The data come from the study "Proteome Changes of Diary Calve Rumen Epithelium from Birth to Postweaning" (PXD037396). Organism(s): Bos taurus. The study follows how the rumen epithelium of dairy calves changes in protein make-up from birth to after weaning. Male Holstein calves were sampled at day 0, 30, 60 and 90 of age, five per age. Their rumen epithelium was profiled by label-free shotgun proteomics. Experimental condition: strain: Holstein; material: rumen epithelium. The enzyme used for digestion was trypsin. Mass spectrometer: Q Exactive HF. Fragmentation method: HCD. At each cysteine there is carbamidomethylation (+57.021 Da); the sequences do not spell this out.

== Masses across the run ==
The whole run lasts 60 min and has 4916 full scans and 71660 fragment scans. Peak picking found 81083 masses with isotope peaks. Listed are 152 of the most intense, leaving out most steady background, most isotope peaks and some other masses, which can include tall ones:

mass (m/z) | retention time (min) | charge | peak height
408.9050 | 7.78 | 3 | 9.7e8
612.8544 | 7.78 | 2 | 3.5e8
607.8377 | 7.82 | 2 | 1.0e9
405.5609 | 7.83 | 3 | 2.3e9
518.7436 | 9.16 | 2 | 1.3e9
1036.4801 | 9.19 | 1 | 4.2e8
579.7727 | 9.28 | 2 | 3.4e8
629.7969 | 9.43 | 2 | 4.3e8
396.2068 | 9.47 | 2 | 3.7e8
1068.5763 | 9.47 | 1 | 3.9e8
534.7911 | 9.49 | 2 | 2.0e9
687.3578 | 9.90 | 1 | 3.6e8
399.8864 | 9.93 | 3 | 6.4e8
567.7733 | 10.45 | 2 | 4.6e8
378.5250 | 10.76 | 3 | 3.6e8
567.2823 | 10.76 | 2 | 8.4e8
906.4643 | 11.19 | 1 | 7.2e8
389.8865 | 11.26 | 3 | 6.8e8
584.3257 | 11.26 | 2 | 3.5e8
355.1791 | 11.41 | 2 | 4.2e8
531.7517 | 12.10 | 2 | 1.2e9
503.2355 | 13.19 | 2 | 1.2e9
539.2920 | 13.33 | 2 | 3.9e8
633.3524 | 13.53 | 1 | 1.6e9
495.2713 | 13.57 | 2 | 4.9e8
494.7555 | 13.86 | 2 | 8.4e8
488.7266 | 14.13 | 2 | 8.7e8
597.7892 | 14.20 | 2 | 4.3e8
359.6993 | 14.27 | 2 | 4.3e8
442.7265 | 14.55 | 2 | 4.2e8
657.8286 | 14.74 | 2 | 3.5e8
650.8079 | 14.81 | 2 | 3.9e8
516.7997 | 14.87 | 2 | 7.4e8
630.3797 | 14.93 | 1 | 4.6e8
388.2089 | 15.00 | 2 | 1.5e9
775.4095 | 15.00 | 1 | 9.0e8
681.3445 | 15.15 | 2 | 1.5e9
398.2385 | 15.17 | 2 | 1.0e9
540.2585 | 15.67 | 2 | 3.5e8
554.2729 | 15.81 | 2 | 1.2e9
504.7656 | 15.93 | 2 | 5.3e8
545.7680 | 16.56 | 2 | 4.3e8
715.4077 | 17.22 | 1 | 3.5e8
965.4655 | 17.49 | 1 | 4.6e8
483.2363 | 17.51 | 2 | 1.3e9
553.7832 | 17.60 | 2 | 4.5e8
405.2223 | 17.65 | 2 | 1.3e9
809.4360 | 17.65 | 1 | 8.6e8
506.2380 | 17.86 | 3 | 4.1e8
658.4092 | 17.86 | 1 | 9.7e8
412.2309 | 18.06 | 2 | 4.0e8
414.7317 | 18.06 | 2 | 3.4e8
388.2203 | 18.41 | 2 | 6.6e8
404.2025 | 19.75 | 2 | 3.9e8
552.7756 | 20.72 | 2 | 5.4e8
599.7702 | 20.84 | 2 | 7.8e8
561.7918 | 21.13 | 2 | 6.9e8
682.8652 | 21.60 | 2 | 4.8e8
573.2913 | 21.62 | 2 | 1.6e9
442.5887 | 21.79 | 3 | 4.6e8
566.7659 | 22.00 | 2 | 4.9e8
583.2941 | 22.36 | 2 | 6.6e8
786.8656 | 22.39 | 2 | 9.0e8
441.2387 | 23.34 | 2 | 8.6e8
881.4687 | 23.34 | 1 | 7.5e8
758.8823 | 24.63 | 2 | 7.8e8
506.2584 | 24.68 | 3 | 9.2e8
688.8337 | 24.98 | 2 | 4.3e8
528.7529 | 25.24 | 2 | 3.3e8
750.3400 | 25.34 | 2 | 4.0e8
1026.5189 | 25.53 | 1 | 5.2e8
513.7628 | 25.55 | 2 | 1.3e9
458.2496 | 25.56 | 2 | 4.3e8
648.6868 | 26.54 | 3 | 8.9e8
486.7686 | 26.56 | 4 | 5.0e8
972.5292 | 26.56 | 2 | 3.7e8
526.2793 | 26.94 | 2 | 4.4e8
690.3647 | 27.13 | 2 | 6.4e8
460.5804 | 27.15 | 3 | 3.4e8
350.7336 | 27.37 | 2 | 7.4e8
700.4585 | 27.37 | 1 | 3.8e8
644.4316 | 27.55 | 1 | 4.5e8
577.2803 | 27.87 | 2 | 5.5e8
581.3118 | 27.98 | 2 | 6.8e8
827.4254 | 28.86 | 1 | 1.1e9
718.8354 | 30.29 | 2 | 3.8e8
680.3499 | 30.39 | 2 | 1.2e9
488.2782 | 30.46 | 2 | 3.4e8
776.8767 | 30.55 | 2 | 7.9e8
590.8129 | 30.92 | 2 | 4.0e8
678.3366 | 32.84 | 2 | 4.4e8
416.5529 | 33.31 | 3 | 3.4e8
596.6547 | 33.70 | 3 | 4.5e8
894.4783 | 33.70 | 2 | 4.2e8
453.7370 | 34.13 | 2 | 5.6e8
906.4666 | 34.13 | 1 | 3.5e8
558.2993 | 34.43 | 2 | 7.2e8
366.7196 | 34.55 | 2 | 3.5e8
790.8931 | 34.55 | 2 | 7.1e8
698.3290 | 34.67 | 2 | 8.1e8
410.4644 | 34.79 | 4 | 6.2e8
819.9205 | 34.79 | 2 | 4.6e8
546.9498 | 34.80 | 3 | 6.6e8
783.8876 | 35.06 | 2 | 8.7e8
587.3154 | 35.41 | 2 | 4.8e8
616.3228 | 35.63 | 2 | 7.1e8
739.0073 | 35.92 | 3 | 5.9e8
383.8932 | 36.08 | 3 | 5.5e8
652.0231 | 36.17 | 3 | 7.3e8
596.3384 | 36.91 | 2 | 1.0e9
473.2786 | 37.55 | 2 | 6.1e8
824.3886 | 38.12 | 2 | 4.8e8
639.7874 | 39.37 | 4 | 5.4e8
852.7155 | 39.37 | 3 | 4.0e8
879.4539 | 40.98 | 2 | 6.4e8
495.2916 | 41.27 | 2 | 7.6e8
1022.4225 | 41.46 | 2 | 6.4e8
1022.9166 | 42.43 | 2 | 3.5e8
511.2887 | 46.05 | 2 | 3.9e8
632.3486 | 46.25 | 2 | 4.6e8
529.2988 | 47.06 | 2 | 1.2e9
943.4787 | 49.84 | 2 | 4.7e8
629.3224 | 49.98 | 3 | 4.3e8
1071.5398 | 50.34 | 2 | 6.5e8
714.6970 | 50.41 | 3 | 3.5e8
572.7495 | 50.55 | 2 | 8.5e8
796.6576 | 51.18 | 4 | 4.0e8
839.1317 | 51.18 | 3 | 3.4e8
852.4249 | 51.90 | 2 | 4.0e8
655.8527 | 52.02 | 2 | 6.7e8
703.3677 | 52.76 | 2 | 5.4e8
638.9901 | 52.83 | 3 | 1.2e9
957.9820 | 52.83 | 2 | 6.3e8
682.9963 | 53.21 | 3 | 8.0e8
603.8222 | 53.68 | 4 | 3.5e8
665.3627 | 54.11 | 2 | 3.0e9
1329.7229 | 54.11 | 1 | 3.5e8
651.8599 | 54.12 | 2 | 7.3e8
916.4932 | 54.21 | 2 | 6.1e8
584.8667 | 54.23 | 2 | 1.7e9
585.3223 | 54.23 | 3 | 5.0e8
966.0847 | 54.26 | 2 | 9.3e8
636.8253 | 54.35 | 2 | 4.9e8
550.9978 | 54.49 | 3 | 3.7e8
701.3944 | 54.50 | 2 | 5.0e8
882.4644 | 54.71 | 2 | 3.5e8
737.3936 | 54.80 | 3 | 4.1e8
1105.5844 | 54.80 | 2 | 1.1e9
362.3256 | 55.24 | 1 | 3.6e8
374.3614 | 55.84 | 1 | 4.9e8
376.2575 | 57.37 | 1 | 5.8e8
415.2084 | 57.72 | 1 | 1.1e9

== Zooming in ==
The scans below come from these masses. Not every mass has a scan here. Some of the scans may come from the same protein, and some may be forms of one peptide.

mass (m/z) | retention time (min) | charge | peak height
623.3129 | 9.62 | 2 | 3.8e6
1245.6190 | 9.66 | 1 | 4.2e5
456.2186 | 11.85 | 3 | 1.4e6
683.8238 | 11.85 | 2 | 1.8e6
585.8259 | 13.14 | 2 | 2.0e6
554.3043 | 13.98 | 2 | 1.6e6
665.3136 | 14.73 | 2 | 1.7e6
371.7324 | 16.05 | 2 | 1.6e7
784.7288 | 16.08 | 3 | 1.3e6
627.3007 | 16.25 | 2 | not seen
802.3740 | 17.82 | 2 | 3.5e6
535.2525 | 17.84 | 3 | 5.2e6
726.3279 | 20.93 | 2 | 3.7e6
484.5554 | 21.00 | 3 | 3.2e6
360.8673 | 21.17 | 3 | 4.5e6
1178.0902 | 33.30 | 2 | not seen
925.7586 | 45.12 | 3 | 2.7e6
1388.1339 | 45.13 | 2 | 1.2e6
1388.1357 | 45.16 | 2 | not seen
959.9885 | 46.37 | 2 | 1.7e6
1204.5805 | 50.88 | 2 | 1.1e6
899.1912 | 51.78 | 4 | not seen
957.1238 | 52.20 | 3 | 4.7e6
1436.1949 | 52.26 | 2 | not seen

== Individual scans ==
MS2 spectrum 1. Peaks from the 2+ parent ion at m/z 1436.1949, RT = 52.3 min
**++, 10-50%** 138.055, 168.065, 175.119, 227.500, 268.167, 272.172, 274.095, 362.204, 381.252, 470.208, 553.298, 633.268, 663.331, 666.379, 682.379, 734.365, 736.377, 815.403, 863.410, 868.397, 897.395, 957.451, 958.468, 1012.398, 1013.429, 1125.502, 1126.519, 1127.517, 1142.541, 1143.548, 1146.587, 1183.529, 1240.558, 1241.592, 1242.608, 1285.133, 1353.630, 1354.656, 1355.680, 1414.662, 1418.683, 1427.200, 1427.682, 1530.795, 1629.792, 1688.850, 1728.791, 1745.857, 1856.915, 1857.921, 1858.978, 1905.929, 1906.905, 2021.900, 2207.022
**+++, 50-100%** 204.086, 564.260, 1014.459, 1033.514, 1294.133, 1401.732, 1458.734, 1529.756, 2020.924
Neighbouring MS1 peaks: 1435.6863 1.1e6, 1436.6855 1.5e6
Annotated peaks:
470.21 y3
633.27 y4
957.45 y7
1014.46 y8
1142.54 y9
1241.59 y10
1354.66 y11
1857.92 y16
897.40 b9
1012.40 b10
1125.50 y9-17
1353.63 b25-17^2
1143.55 y9+i
Possible peptides:
1. SLGPHSCSAN[+0.9840]GLGLYLVQGPNLYCYK selected as M+2	80%
2. SLGPHSCSANGLGLYLVQGPNLYCYK selected as M+3	10%
Either deamidation, or the instrument picked a heavier isotope.

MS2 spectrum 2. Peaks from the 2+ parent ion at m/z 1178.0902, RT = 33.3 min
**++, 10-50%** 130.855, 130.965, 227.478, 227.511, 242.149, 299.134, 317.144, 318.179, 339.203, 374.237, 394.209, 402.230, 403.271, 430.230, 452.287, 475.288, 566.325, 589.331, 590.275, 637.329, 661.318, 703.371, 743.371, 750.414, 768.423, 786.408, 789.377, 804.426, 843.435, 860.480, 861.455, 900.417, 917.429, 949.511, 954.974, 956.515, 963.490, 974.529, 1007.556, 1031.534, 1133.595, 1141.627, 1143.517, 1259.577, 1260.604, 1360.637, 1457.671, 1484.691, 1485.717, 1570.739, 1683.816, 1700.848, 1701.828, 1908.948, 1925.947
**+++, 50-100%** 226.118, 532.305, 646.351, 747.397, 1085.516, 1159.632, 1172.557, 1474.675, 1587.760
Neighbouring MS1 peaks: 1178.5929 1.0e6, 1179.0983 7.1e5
Annotated peaks:
590.28 y5
661.32 y6
789.38 y7
917.43 y8
1085.52 y10
1172.56 y11
1259.58 y12
1360.64 y13
1474.68 y14
1587.76 y15
1700.85 y16
1925.95 y18
963.49 y18^2
430.23 b5
768.42 b8
900.42 y8-17
1457.67 y14-17
1570.74 y15-17
1683.82 y16-17
1908.95 y18-17
954.97 y18-17^2
637.33 b7-18
750.41 b8-18
226.12 internal PQ
242.15 internal QI
317.14 internal GSTA
339.20 internal PQI
452.29 internal PQIL
Possible peptides:
1. LGSTAPQILNTSSPAQQAENEAK	99%

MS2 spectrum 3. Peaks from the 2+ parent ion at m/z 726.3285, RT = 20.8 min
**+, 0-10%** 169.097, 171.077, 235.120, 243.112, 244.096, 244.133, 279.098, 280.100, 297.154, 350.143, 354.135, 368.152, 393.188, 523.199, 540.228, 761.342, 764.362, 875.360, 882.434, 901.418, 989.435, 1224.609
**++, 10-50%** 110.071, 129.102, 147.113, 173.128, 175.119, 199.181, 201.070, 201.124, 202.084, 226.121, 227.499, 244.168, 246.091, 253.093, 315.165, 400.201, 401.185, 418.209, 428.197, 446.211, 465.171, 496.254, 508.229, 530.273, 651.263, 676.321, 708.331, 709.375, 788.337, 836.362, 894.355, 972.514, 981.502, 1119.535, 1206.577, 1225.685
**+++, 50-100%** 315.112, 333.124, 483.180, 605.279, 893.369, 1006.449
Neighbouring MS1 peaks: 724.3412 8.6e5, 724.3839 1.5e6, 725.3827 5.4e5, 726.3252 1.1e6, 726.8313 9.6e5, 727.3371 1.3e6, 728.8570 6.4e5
Annotated peaks:
243.11 y2
508.23 y4
605.28 y5
676.32 y6
836.36 y7
893.37 y8
1006.45 y9
1119.54 y10
1206.58 y11
246.09 b2
333.12 b3
446.21 b4
354.14 y3-17
875.36 y8-18
989.44 y9-17
315.11 b3-18
428.20 b4-18
169.10 internal AP
173.13 internal SL-28
201.12 internal SL
202.08 internal NS
235.12 internal PH
110.07 imm H
Possible peptides:
1. MNSLLGCAPHQHS	99%

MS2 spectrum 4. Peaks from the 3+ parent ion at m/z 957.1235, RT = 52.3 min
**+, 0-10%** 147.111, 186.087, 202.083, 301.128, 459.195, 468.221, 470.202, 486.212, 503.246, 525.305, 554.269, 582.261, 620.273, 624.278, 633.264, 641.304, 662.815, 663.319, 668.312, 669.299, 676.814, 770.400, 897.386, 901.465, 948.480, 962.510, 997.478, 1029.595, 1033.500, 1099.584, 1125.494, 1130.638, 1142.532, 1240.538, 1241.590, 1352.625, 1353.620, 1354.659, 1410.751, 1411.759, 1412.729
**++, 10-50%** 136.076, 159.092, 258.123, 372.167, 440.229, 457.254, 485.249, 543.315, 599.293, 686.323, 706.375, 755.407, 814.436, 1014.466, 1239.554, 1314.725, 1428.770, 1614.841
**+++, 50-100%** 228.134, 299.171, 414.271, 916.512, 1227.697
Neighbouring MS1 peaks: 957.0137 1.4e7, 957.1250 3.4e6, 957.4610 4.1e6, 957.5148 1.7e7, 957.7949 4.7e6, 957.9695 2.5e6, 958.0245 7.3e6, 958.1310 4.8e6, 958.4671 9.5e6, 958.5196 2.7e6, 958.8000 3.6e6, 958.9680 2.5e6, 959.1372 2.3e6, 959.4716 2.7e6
Annotated peaks:
147.11 y1
470.20 y3
633.26 y4
1014.47 y8
1142.53 y9
1241.59 y10
1354.66 y11
897.39 b9
1239.55 b13
620.27 b13^2
1352.63 b14
676.81 b14^2
1125.49 y9-17
668.31 b14-17^2
1353.62 b25-17^2
136.08 imm Y
Possible peptides:
1. SLGPHSCSAN[+0.9840]GLGLYLVQGPNLYCYK	85%

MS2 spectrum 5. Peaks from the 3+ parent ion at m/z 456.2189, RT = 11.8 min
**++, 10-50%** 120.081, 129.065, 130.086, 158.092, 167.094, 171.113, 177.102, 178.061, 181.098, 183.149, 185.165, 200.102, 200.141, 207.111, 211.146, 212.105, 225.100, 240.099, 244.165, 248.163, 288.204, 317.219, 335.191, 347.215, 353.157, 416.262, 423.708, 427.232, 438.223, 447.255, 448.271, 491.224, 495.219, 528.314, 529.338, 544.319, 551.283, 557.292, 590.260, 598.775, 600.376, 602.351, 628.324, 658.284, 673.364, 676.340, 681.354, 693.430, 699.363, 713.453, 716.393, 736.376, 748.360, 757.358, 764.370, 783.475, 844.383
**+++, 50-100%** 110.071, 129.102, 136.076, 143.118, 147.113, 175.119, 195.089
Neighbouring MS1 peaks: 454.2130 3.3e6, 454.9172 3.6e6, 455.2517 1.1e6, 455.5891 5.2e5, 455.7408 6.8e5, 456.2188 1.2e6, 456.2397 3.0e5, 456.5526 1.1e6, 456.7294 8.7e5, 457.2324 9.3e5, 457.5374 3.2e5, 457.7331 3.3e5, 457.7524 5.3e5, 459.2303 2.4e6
Annotated peaks:
147.11 y1
248.16 y2
335.19 y3
495.22 y4
658.28 y5
757.36 y6
844.38 y7
491.22 y8^2
598.78 y10^2
171.11 b2
129.10 y1-18
130.09 y1-17
590.26 y10-17^2
143.12 a2
244.17 a3
353.16 internal TNH
110.07 imm H
136.08 imm Y
Possible peptides:
1. GLTNHSVYCSTK	99%

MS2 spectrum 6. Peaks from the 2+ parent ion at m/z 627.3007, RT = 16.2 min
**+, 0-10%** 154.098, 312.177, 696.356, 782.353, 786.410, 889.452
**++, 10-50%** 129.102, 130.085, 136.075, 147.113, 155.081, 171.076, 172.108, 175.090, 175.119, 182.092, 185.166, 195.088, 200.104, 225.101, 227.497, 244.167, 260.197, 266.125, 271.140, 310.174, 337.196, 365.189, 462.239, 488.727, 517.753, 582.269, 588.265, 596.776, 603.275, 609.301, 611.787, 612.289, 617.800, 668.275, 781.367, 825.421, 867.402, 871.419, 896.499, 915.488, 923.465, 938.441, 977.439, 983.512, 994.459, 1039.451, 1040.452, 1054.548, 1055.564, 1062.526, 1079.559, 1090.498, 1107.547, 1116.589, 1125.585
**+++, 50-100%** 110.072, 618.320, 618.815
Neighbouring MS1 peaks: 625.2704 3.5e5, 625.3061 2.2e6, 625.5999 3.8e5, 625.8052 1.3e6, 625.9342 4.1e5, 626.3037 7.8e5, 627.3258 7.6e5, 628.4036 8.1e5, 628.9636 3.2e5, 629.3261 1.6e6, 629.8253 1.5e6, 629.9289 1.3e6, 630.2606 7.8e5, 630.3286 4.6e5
Annotated peaks:
147.11 y1
310.17 y2
786.41 y6
923.47 y7
462.24 y7^2
668.28 b6
781.37 b7
129.10 y1-18
130.09 y1-17
517.75 y8-17^2
175.09 a2
110.07 imm H
136.08 imm Y
Possible peptides:
1. AMQHAEIYYK	99%

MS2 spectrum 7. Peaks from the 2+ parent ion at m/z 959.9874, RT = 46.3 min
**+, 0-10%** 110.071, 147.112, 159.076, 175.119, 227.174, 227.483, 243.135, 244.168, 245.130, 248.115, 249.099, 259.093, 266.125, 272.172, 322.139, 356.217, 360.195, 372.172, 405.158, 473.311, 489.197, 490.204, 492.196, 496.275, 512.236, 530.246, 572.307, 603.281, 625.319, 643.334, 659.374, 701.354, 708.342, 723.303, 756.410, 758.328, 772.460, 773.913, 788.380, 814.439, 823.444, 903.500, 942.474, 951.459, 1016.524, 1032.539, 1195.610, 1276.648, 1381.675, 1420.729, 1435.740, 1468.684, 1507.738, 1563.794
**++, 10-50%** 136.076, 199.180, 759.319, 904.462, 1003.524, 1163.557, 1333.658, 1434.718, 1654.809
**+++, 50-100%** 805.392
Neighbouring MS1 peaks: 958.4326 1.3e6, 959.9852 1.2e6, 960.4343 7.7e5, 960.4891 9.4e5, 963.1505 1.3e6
Annotated peaks:
175.12 y1
360.20 y3
708.34 y7
805.39 y8
904.46 y9
1003.52 y10
1163.56 y11
1276.65 y12
1333.66 y13
1434.72 y14
227.17 b2
356.22 b3
643.33 b6
756.41 b7
788.38 y8-17
625.32 b6-18
199.18 a2
951.46 precursor-17^2
243.14 internal LE
259.09 internal EE
Possible peptides:
1. LLEETGICVVPGSGFGQR	99%
Looks chimeric with: TGYESGEYEMLGEGLGVK/2 at m/z 959.94, with y1 147.11, b2 159.08, b3 322.14, y7 659.37, y8 772.46, y9 903.50, y10 1032.54

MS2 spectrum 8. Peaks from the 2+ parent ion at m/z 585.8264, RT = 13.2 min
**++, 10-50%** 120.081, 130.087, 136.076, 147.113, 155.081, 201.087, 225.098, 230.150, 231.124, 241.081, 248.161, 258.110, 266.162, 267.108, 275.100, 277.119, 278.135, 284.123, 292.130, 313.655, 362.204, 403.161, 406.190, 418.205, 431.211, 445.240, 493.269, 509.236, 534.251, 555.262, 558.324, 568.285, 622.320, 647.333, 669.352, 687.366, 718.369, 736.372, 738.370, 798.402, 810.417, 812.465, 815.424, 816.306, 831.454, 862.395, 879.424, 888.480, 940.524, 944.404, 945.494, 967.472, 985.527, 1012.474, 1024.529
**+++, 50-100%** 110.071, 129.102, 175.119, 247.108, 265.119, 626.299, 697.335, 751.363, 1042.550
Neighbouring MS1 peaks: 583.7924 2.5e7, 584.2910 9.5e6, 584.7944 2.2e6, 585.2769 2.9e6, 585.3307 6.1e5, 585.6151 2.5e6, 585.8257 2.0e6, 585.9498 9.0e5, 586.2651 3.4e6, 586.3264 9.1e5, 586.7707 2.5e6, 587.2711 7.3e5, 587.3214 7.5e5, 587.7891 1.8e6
Annotated peaks:
147.11 y1
406.19 y4
534.25 y5
647.33 y6
718.37 y7
831.45 y8
888.48 y9
985.53 y10
493.27 y10^2
1042.55 y11
1024.53 b11
129.10 y1-18
130.09 y1-17
Possible peptides:
1. KGPGLAIQSGDK	99%
Looks chimeric with: EYQELM[+15.9949]NTK/2 at m/z 586.27, with y2 248.16, y3 362.20, y4 509.24, y5 622.32, y6 751.36, y7 879.42

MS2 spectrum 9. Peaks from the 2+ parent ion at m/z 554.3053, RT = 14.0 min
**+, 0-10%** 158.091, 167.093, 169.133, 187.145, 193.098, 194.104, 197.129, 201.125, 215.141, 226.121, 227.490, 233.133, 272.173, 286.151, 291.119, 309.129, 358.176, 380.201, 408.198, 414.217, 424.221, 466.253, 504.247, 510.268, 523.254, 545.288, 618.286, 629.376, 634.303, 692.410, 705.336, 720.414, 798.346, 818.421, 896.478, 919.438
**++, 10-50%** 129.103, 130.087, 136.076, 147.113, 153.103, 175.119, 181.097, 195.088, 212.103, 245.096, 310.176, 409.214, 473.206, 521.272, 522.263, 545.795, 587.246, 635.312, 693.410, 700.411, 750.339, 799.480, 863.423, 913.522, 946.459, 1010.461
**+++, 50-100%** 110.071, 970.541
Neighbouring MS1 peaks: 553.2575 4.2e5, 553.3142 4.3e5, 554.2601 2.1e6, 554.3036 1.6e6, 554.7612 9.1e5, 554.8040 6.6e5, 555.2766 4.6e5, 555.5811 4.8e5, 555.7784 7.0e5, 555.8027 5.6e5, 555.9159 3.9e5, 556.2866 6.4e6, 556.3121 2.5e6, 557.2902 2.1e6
Annotated peaks:
175.12 y1
629.38 y5
700.41 y6
799.48 y7
913.52 y8
970.54 y9
195.09 b2
309.13 b3
408.20 b4
158.09 y1-17
286.15 y2-17
291.12 b3-18
167.09 a2
545.80 precursor-17^2
110.07 imm H
Possible peptides:
1. HGNVANLVQR	99%

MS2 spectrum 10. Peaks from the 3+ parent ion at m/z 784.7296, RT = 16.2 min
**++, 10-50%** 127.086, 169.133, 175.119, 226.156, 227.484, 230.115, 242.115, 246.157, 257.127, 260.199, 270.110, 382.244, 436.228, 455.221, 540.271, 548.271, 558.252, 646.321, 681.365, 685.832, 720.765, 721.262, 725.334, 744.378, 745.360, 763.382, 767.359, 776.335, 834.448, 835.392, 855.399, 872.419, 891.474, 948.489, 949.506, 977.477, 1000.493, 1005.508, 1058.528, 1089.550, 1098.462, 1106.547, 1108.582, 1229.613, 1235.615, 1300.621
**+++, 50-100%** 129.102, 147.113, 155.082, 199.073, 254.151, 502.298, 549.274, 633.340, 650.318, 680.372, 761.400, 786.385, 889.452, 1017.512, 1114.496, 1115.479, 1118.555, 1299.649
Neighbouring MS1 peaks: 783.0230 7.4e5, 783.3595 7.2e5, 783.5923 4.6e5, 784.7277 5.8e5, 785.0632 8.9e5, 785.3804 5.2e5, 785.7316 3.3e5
Annotated peaks:
147.11 y1
260.20 y2
502.30 y4
633.34 y5
761.40 y6
889.45 y7
1017.51 y8
1118.56 y9
155.08 b2
254.15 b3
382.24 b4
680.37 b8
834.45 b10
891.47 b11
948.49 b12
1005.51 b13
1106.55 b14
129.10 y1-18
744.38 y6-17
872.42 y7-17
1000.49 y8-17
1229.61 y10-17
1089.55 b14-17
127.09 a2
226.16 a3
230.12 internal TQ
242.12 internal PSG
Possible peptides:
1. GPVKPSGGPGGGGTQTQQQMNQLK	99%

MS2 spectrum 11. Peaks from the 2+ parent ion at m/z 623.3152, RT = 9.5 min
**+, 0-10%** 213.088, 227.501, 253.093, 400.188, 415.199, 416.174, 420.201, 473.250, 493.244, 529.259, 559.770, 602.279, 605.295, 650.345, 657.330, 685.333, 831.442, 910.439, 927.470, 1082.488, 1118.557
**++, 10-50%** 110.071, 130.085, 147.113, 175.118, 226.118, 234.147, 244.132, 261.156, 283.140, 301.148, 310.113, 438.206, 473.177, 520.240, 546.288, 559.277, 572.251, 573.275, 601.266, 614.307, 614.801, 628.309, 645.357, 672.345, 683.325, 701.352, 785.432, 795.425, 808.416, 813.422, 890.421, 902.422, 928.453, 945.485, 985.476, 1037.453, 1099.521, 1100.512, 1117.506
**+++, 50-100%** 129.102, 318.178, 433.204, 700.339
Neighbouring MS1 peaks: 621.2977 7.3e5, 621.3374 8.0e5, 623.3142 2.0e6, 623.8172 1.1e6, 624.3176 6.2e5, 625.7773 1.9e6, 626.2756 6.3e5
Annotated peaks:
147.11 y1
261.16 y2
318.18 y3
433.20 y4
546.29 y5
645.36 y6
808.42 y7
945.49 y8
473.25 y8^2
1117.51 y10
559.28 y10^2
301.15 b3
438.21 b4
601.27 b5
700.34 b6
813.42 b7
928.45 b8
985.48 b9
493.24 b9^2
1099.52 b10
129.10 y1-18
130.09 y1-17
244.13 y2-17
416.17 y4-17
529.26 y5-17
1100.51 y10-17
283.14 b3-18
420.20 b4-18
683.33 b6-17
795.43 b7-18
910.44 b8-18
1082.49 b10-17
573.28 a5
672.35 a6
785.43 a7
614.31 precursor-18^2
614.80 precursor-17^2
253.09 internal DH
310.11 internal GDH
473.18 internal GDHY
110.07 imm H
Possible peptides:
1. KGDHYVLN[+0.9840]GNK	99%

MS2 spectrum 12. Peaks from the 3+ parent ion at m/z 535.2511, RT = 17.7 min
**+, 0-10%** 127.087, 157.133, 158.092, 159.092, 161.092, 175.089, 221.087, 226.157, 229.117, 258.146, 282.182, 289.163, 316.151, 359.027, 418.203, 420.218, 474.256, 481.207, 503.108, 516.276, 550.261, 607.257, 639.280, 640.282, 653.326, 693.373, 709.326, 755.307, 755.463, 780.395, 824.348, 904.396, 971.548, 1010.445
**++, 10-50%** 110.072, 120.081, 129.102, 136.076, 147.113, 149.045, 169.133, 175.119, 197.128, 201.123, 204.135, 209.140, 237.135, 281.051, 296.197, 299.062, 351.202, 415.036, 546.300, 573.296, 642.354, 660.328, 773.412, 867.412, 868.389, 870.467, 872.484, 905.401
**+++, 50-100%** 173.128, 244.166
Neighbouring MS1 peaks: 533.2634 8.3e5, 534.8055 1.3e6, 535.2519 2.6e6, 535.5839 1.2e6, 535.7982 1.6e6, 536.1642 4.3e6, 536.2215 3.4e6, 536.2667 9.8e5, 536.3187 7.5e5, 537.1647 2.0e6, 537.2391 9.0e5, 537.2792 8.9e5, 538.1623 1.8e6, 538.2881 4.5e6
Annotated peaks:
175.12 y1
289.16 y2
418.20 y3
546.30 y4
693.37 y5
780.40 y6
1010.45 y8
237.14 b2
481.21 b4
709.33 b6
824.35 b7
158.09 y1-17
209.14 a2
110.07 imm H
120.08 imm F
Possible peptides:
1. HVEDLDDSFKENR	99%

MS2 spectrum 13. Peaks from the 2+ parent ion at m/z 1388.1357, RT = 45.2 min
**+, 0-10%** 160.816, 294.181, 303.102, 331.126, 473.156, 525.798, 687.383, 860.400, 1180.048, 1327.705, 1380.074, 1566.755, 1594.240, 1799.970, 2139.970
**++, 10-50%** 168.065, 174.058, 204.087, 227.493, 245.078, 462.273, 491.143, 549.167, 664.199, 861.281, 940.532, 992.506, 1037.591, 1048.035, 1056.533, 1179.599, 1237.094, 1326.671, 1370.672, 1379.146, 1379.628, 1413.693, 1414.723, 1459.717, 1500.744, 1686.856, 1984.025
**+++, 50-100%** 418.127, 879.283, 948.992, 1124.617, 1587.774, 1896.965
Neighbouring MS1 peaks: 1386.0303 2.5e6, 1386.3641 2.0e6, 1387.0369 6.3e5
Annotated peaks:
294.18 y2
462.27 y4
687.38 y6
940.53 y8
1037.59 y9
1124.62 y10
1326.67 y12
1413.69 y13
1500.74 y14
1587.77 y15
1686.86 y16
1896.97 y18
948.99 y18^2
1984.03 y19
992.51 y19^2
1056.53 y20^2
1237.09 y23^2
174.06 b1
303.10 b2
418.13 b3
549.17 b4
664.20 b5
879.28 b7
1048.04 y20-17^2
861.28 b7-18
1379.15 precursor-18^2
1379.63 precursor-17^2
245.08 internal ED
331.13 internal DQS
491.14 internal EDMD
Possible peptides:
1. [+42.0106]-MEDMDQSPLVSSSSDSPPRPQPAFK	99%

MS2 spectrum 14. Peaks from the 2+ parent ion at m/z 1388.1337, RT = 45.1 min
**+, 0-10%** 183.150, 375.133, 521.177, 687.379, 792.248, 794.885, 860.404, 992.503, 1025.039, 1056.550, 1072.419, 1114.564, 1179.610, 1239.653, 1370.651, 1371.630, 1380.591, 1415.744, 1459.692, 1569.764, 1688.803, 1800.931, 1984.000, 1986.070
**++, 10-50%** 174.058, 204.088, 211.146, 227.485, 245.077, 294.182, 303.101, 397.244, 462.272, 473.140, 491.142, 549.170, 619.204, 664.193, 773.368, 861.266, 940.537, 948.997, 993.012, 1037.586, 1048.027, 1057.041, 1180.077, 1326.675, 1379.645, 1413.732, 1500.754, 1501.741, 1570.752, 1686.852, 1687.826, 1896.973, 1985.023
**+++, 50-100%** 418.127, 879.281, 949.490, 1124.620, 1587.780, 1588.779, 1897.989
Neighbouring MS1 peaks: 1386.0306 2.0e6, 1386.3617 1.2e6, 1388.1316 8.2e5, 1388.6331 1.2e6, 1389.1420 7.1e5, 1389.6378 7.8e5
Same precursor as scan 13 and at about the same time. Shared peaks include that scan's y14, y15, y16, y18, y18^2, y19, y19^2 and y20^2.
Annotated peaks:
294.18 y2
462.27 y4
687.38 y6
940.54 y8
1037.59 y9
1124.62 y10
1239.65 y11
1326.68 y12
1413.73 y13
1500.75 y14
1587.78 y15
1686.85 y16
1896.97 y18
949.00 y18^2
1984.00 y19
992.50 y19^2
1056.55 y20^2
174.06 b1
303.10 b2
418.13 b3
549.17 b4
664.19 b5
792.25 b6
879.28 b7
1569.76 y15-18
1570.75 y15-17
1048.03 y20-17^2
861.27 b7-18
521.18 a4
1379.65 precursor-17^2
183.15 internal PL-28
211.15 internal PL
245.08 internal ED
375.13 internal MDQ
397.24 internal SPLV
491.14 internal EDMD
993.01 y19^2+i
1588.78 y15+i
1897.99 y18+i
Possible peptides:
1. [+42.0106]-MEDMDQSPLVSSSSDSPPRPQPAFK	99%

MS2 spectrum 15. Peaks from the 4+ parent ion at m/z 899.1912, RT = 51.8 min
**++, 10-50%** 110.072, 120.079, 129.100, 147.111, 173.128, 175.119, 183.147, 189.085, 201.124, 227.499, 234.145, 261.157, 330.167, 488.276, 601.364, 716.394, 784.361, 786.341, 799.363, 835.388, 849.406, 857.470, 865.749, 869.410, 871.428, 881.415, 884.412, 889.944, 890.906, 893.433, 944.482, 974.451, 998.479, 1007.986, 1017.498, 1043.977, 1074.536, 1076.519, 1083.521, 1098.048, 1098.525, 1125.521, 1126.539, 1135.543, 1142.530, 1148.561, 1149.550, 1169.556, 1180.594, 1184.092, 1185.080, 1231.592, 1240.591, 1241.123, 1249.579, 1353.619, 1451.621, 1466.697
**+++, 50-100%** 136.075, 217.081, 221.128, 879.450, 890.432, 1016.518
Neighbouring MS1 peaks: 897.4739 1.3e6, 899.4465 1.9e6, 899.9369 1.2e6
Annotated peaks:
147.11 y1
261.16 y2
488.28 y4
601.36 y5
716.39 y6
879.45 y7
1353.62 y11
1466.70 y12
1043.98 y18^2
1125.52 y19^2
1083.52 y28^3
974.45 b8
1231.59 b11
1007.99 b18^2
998.48 b26^3
129.10 y1-18
1169.56 b21-18^2
221.13 a2
110.07 imm H
120.08 imm F
136.08 imm Y
Possible peptides:
1. TFPNHYTIVTGLYPESHGIIDNNMYDINLNK	90%

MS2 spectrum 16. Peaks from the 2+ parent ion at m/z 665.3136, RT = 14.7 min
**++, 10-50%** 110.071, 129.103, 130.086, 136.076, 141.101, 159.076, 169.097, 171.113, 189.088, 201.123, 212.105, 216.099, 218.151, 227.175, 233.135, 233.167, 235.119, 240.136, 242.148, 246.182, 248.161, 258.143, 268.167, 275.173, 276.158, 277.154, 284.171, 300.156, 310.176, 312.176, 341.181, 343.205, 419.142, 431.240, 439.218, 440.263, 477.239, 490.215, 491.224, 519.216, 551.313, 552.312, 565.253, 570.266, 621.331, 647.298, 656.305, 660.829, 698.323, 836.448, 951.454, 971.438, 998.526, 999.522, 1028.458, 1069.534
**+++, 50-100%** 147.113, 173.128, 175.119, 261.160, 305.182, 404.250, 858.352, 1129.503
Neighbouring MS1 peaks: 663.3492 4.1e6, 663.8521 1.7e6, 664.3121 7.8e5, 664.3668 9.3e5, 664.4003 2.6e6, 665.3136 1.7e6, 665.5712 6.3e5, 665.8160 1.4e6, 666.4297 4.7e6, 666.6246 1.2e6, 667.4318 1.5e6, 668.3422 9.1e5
Annotated peaks:
175.12 y1
312.18 y2
570.27 y4
698.32 y5
858.35 y6
971.44 y7
1028.46 y8
1129.50 y9
565.25 y9^2
201.12 b2
341.18 b4-18
173.13 a2
656.31 precursor-18^2
110.07 imm H
Possible peptides:
1. SITGLCQEEHR	99%

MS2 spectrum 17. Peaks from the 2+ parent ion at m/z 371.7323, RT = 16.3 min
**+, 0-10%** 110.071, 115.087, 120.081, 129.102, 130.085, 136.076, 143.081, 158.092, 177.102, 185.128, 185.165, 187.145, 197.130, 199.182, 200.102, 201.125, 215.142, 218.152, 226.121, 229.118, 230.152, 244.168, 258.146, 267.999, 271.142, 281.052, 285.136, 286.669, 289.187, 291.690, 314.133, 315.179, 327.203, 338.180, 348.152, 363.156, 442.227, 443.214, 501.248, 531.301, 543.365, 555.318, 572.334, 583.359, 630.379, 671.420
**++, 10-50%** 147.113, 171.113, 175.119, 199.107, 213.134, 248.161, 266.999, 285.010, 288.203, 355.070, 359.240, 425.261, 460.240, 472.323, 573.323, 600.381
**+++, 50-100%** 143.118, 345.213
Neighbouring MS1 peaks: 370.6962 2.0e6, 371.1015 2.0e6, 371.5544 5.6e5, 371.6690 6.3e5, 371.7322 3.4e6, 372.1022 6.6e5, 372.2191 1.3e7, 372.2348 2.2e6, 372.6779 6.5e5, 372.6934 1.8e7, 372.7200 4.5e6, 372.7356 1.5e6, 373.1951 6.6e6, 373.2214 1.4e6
Annotated peaks:
175.12 y1
288.20 y2
359.24 y3
472.32 y4
600.38 y5
671.42 y6
143.08 b2
271.14 b3
158.09 y1-17
583.36 y5-17
115.09 a2
Possible peptides:
1. AAQLAIR	75%
2. AAGALLAR	15%
Another sequence also explains some of the peaks.

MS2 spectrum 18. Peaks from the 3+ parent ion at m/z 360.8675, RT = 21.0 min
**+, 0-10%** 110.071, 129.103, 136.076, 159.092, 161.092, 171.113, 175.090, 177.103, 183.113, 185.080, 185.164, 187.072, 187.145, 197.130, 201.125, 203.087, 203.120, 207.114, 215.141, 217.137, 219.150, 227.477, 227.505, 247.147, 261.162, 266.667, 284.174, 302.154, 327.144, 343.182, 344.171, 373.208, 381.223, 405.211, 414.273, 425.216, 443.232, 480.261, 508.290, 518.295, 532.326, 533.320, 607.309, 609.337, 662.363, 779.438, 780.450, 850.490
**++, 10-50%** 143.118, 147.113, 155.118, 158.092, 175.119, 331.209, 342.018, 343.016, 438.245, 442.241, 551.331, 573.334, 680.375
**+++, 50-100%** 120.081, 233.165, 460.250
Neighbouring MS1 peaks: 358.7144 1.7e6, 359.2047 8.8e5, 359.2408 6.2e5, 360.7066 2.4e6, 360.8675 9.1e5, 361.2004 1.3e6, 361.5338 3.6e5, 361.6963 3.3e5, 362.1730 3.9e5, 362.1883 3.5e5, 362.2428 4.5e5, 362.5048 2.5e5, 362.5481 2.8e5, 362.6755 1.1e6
Annotated peaks:
147.11 y1
284.17 y2
381.22 y3
438.25 y4
551.33 y5
680.38 y6
779.44 y7
850.49 y8
302.15 b3
129.10 y1-18
662.36 y6-18
203.12 a2
110.07 imm H
Possible peptides:
1. VMAVELGPHK	90%

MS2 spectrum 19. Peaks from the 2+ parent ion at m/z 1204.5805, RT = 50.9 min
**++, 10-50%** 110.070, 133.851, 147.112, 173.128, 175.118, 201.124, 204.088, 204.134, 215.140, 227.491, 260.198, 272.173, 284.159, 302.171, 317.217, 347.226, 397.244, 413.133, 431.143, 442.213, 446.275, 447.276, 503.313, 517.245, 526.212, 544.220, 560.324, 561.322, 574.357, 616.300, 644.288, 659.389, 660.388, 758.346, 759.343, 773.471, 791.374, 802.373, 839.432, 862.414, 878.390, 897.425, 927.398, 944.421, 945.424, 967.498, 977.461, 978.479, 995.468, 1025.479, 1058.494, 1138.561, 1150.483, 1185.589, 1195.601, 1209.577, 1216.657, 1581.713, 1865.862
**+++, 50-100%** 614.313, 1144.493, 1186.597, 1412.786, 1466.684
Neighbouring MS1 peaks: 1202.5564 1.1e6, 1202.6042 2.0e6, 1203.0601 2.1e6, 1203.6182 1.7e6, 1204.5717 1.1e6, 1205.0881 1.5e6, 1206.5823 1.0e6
Annotated peaks:
147.11 y1
204.13 y2
317.22 y3
791.37 y7
862.41 y8
1025.48 y9
1138.56 y10
1466.68 y13
1581.71 y14
1865.86 y17
201.12 b2
302.17 b3
284.16 b3-18
397.24 b4-18
173.13 a2
442.21 internal PCAL
Possible peptides:
1. TVTLQGNLDPCALYASEEEIGK	99%

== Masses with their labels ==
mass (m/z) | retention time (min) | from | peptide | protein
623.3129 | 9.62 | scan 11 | KGDHYVLN[+0.9840]GNK | IVD
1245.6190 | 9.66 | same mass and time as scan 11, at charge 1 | KGDHYVLN[+0.9840]GNK | IVD
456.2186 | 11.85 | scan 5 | GLTNHSVYCSTK | DCXR
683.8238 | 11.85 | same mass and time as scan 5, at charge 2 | GLTNHSVYCSTK | DCXR
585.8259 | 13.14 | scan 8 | KGPGLAIQSGDK | RBM14
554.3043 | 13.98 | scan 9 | HGNVANLVQR | CD2AP
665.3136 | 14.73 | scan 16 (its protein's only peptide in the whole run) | SITGLCQEEHR | MRPS18A (rests on one peptide)
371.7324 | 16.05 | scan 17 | AAQLAIR (uncertain) | -
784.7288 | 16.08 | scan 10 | GPVKPSGGPGGGGTQTQQQMNQLK | DDX6
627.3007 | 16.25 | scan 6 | AMQHAEIYYK | PBDC1
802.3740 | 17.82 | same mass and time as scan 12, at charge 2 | HVEDLDDSFKENR | TMX3
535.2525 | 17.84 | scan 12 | HVEDLDDSFKENR | TMX3
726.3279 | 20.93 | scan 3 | MNSLLGCAPHQHS | HPX
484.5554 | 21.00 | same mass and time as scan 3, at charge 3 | MNSLLGCAPHQHS | HPX
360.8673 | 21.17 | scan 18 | VMAVELGPHK | DCXR
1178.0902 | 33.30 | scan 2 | LGSTAPQILNTSSPAQQAENEAK | NSFL1C
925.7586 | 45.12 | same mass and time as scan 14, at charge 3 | [+42.0106]-MEDMDQSPLVSSSSDSPPRPQPAFK | RTN4
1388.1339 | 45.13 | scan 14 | [+42.0106]-MEDMDQSPLVSSSSDSPPRPQPAFK | RTN4
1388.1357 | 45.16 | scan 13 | [+42.0106]-MEDMDQSPLVSSSSDSPPRPQPAFK | RTN4
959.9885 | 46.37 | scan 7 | LLEETGICVVPGSGFGQR | GPT
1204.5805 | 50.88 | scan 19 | TVTLQGNLDPCALYASEEEIGK | UROD
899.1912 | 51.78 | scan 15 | TFPNHYTIVTGLYPESHGIIDNNMYDINLNK | ENPP3
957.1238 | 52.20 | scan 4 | SLGPHSCSAN[+0.9840]GLGLYLVQGPNLYCYK | HPX
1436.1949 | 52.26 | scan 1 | SLGPHSCSAN[+0.9840]GLGLYLVQGPNLYCYK selected as M+2 (uncertain) | HPX

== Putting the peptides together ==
- Scans 1, 3 and 4: 2 peptides of Hemopexin (HPX, Q3SZV7). These scans cover residues 405-430 and 447-459 of its 459 residues.
- Scans 5 and 18: 2 peptides of L-xylulose reductase (DCXR, Q1JP75). These scans cover residues 142-153 and 162-171 of its 244 residues.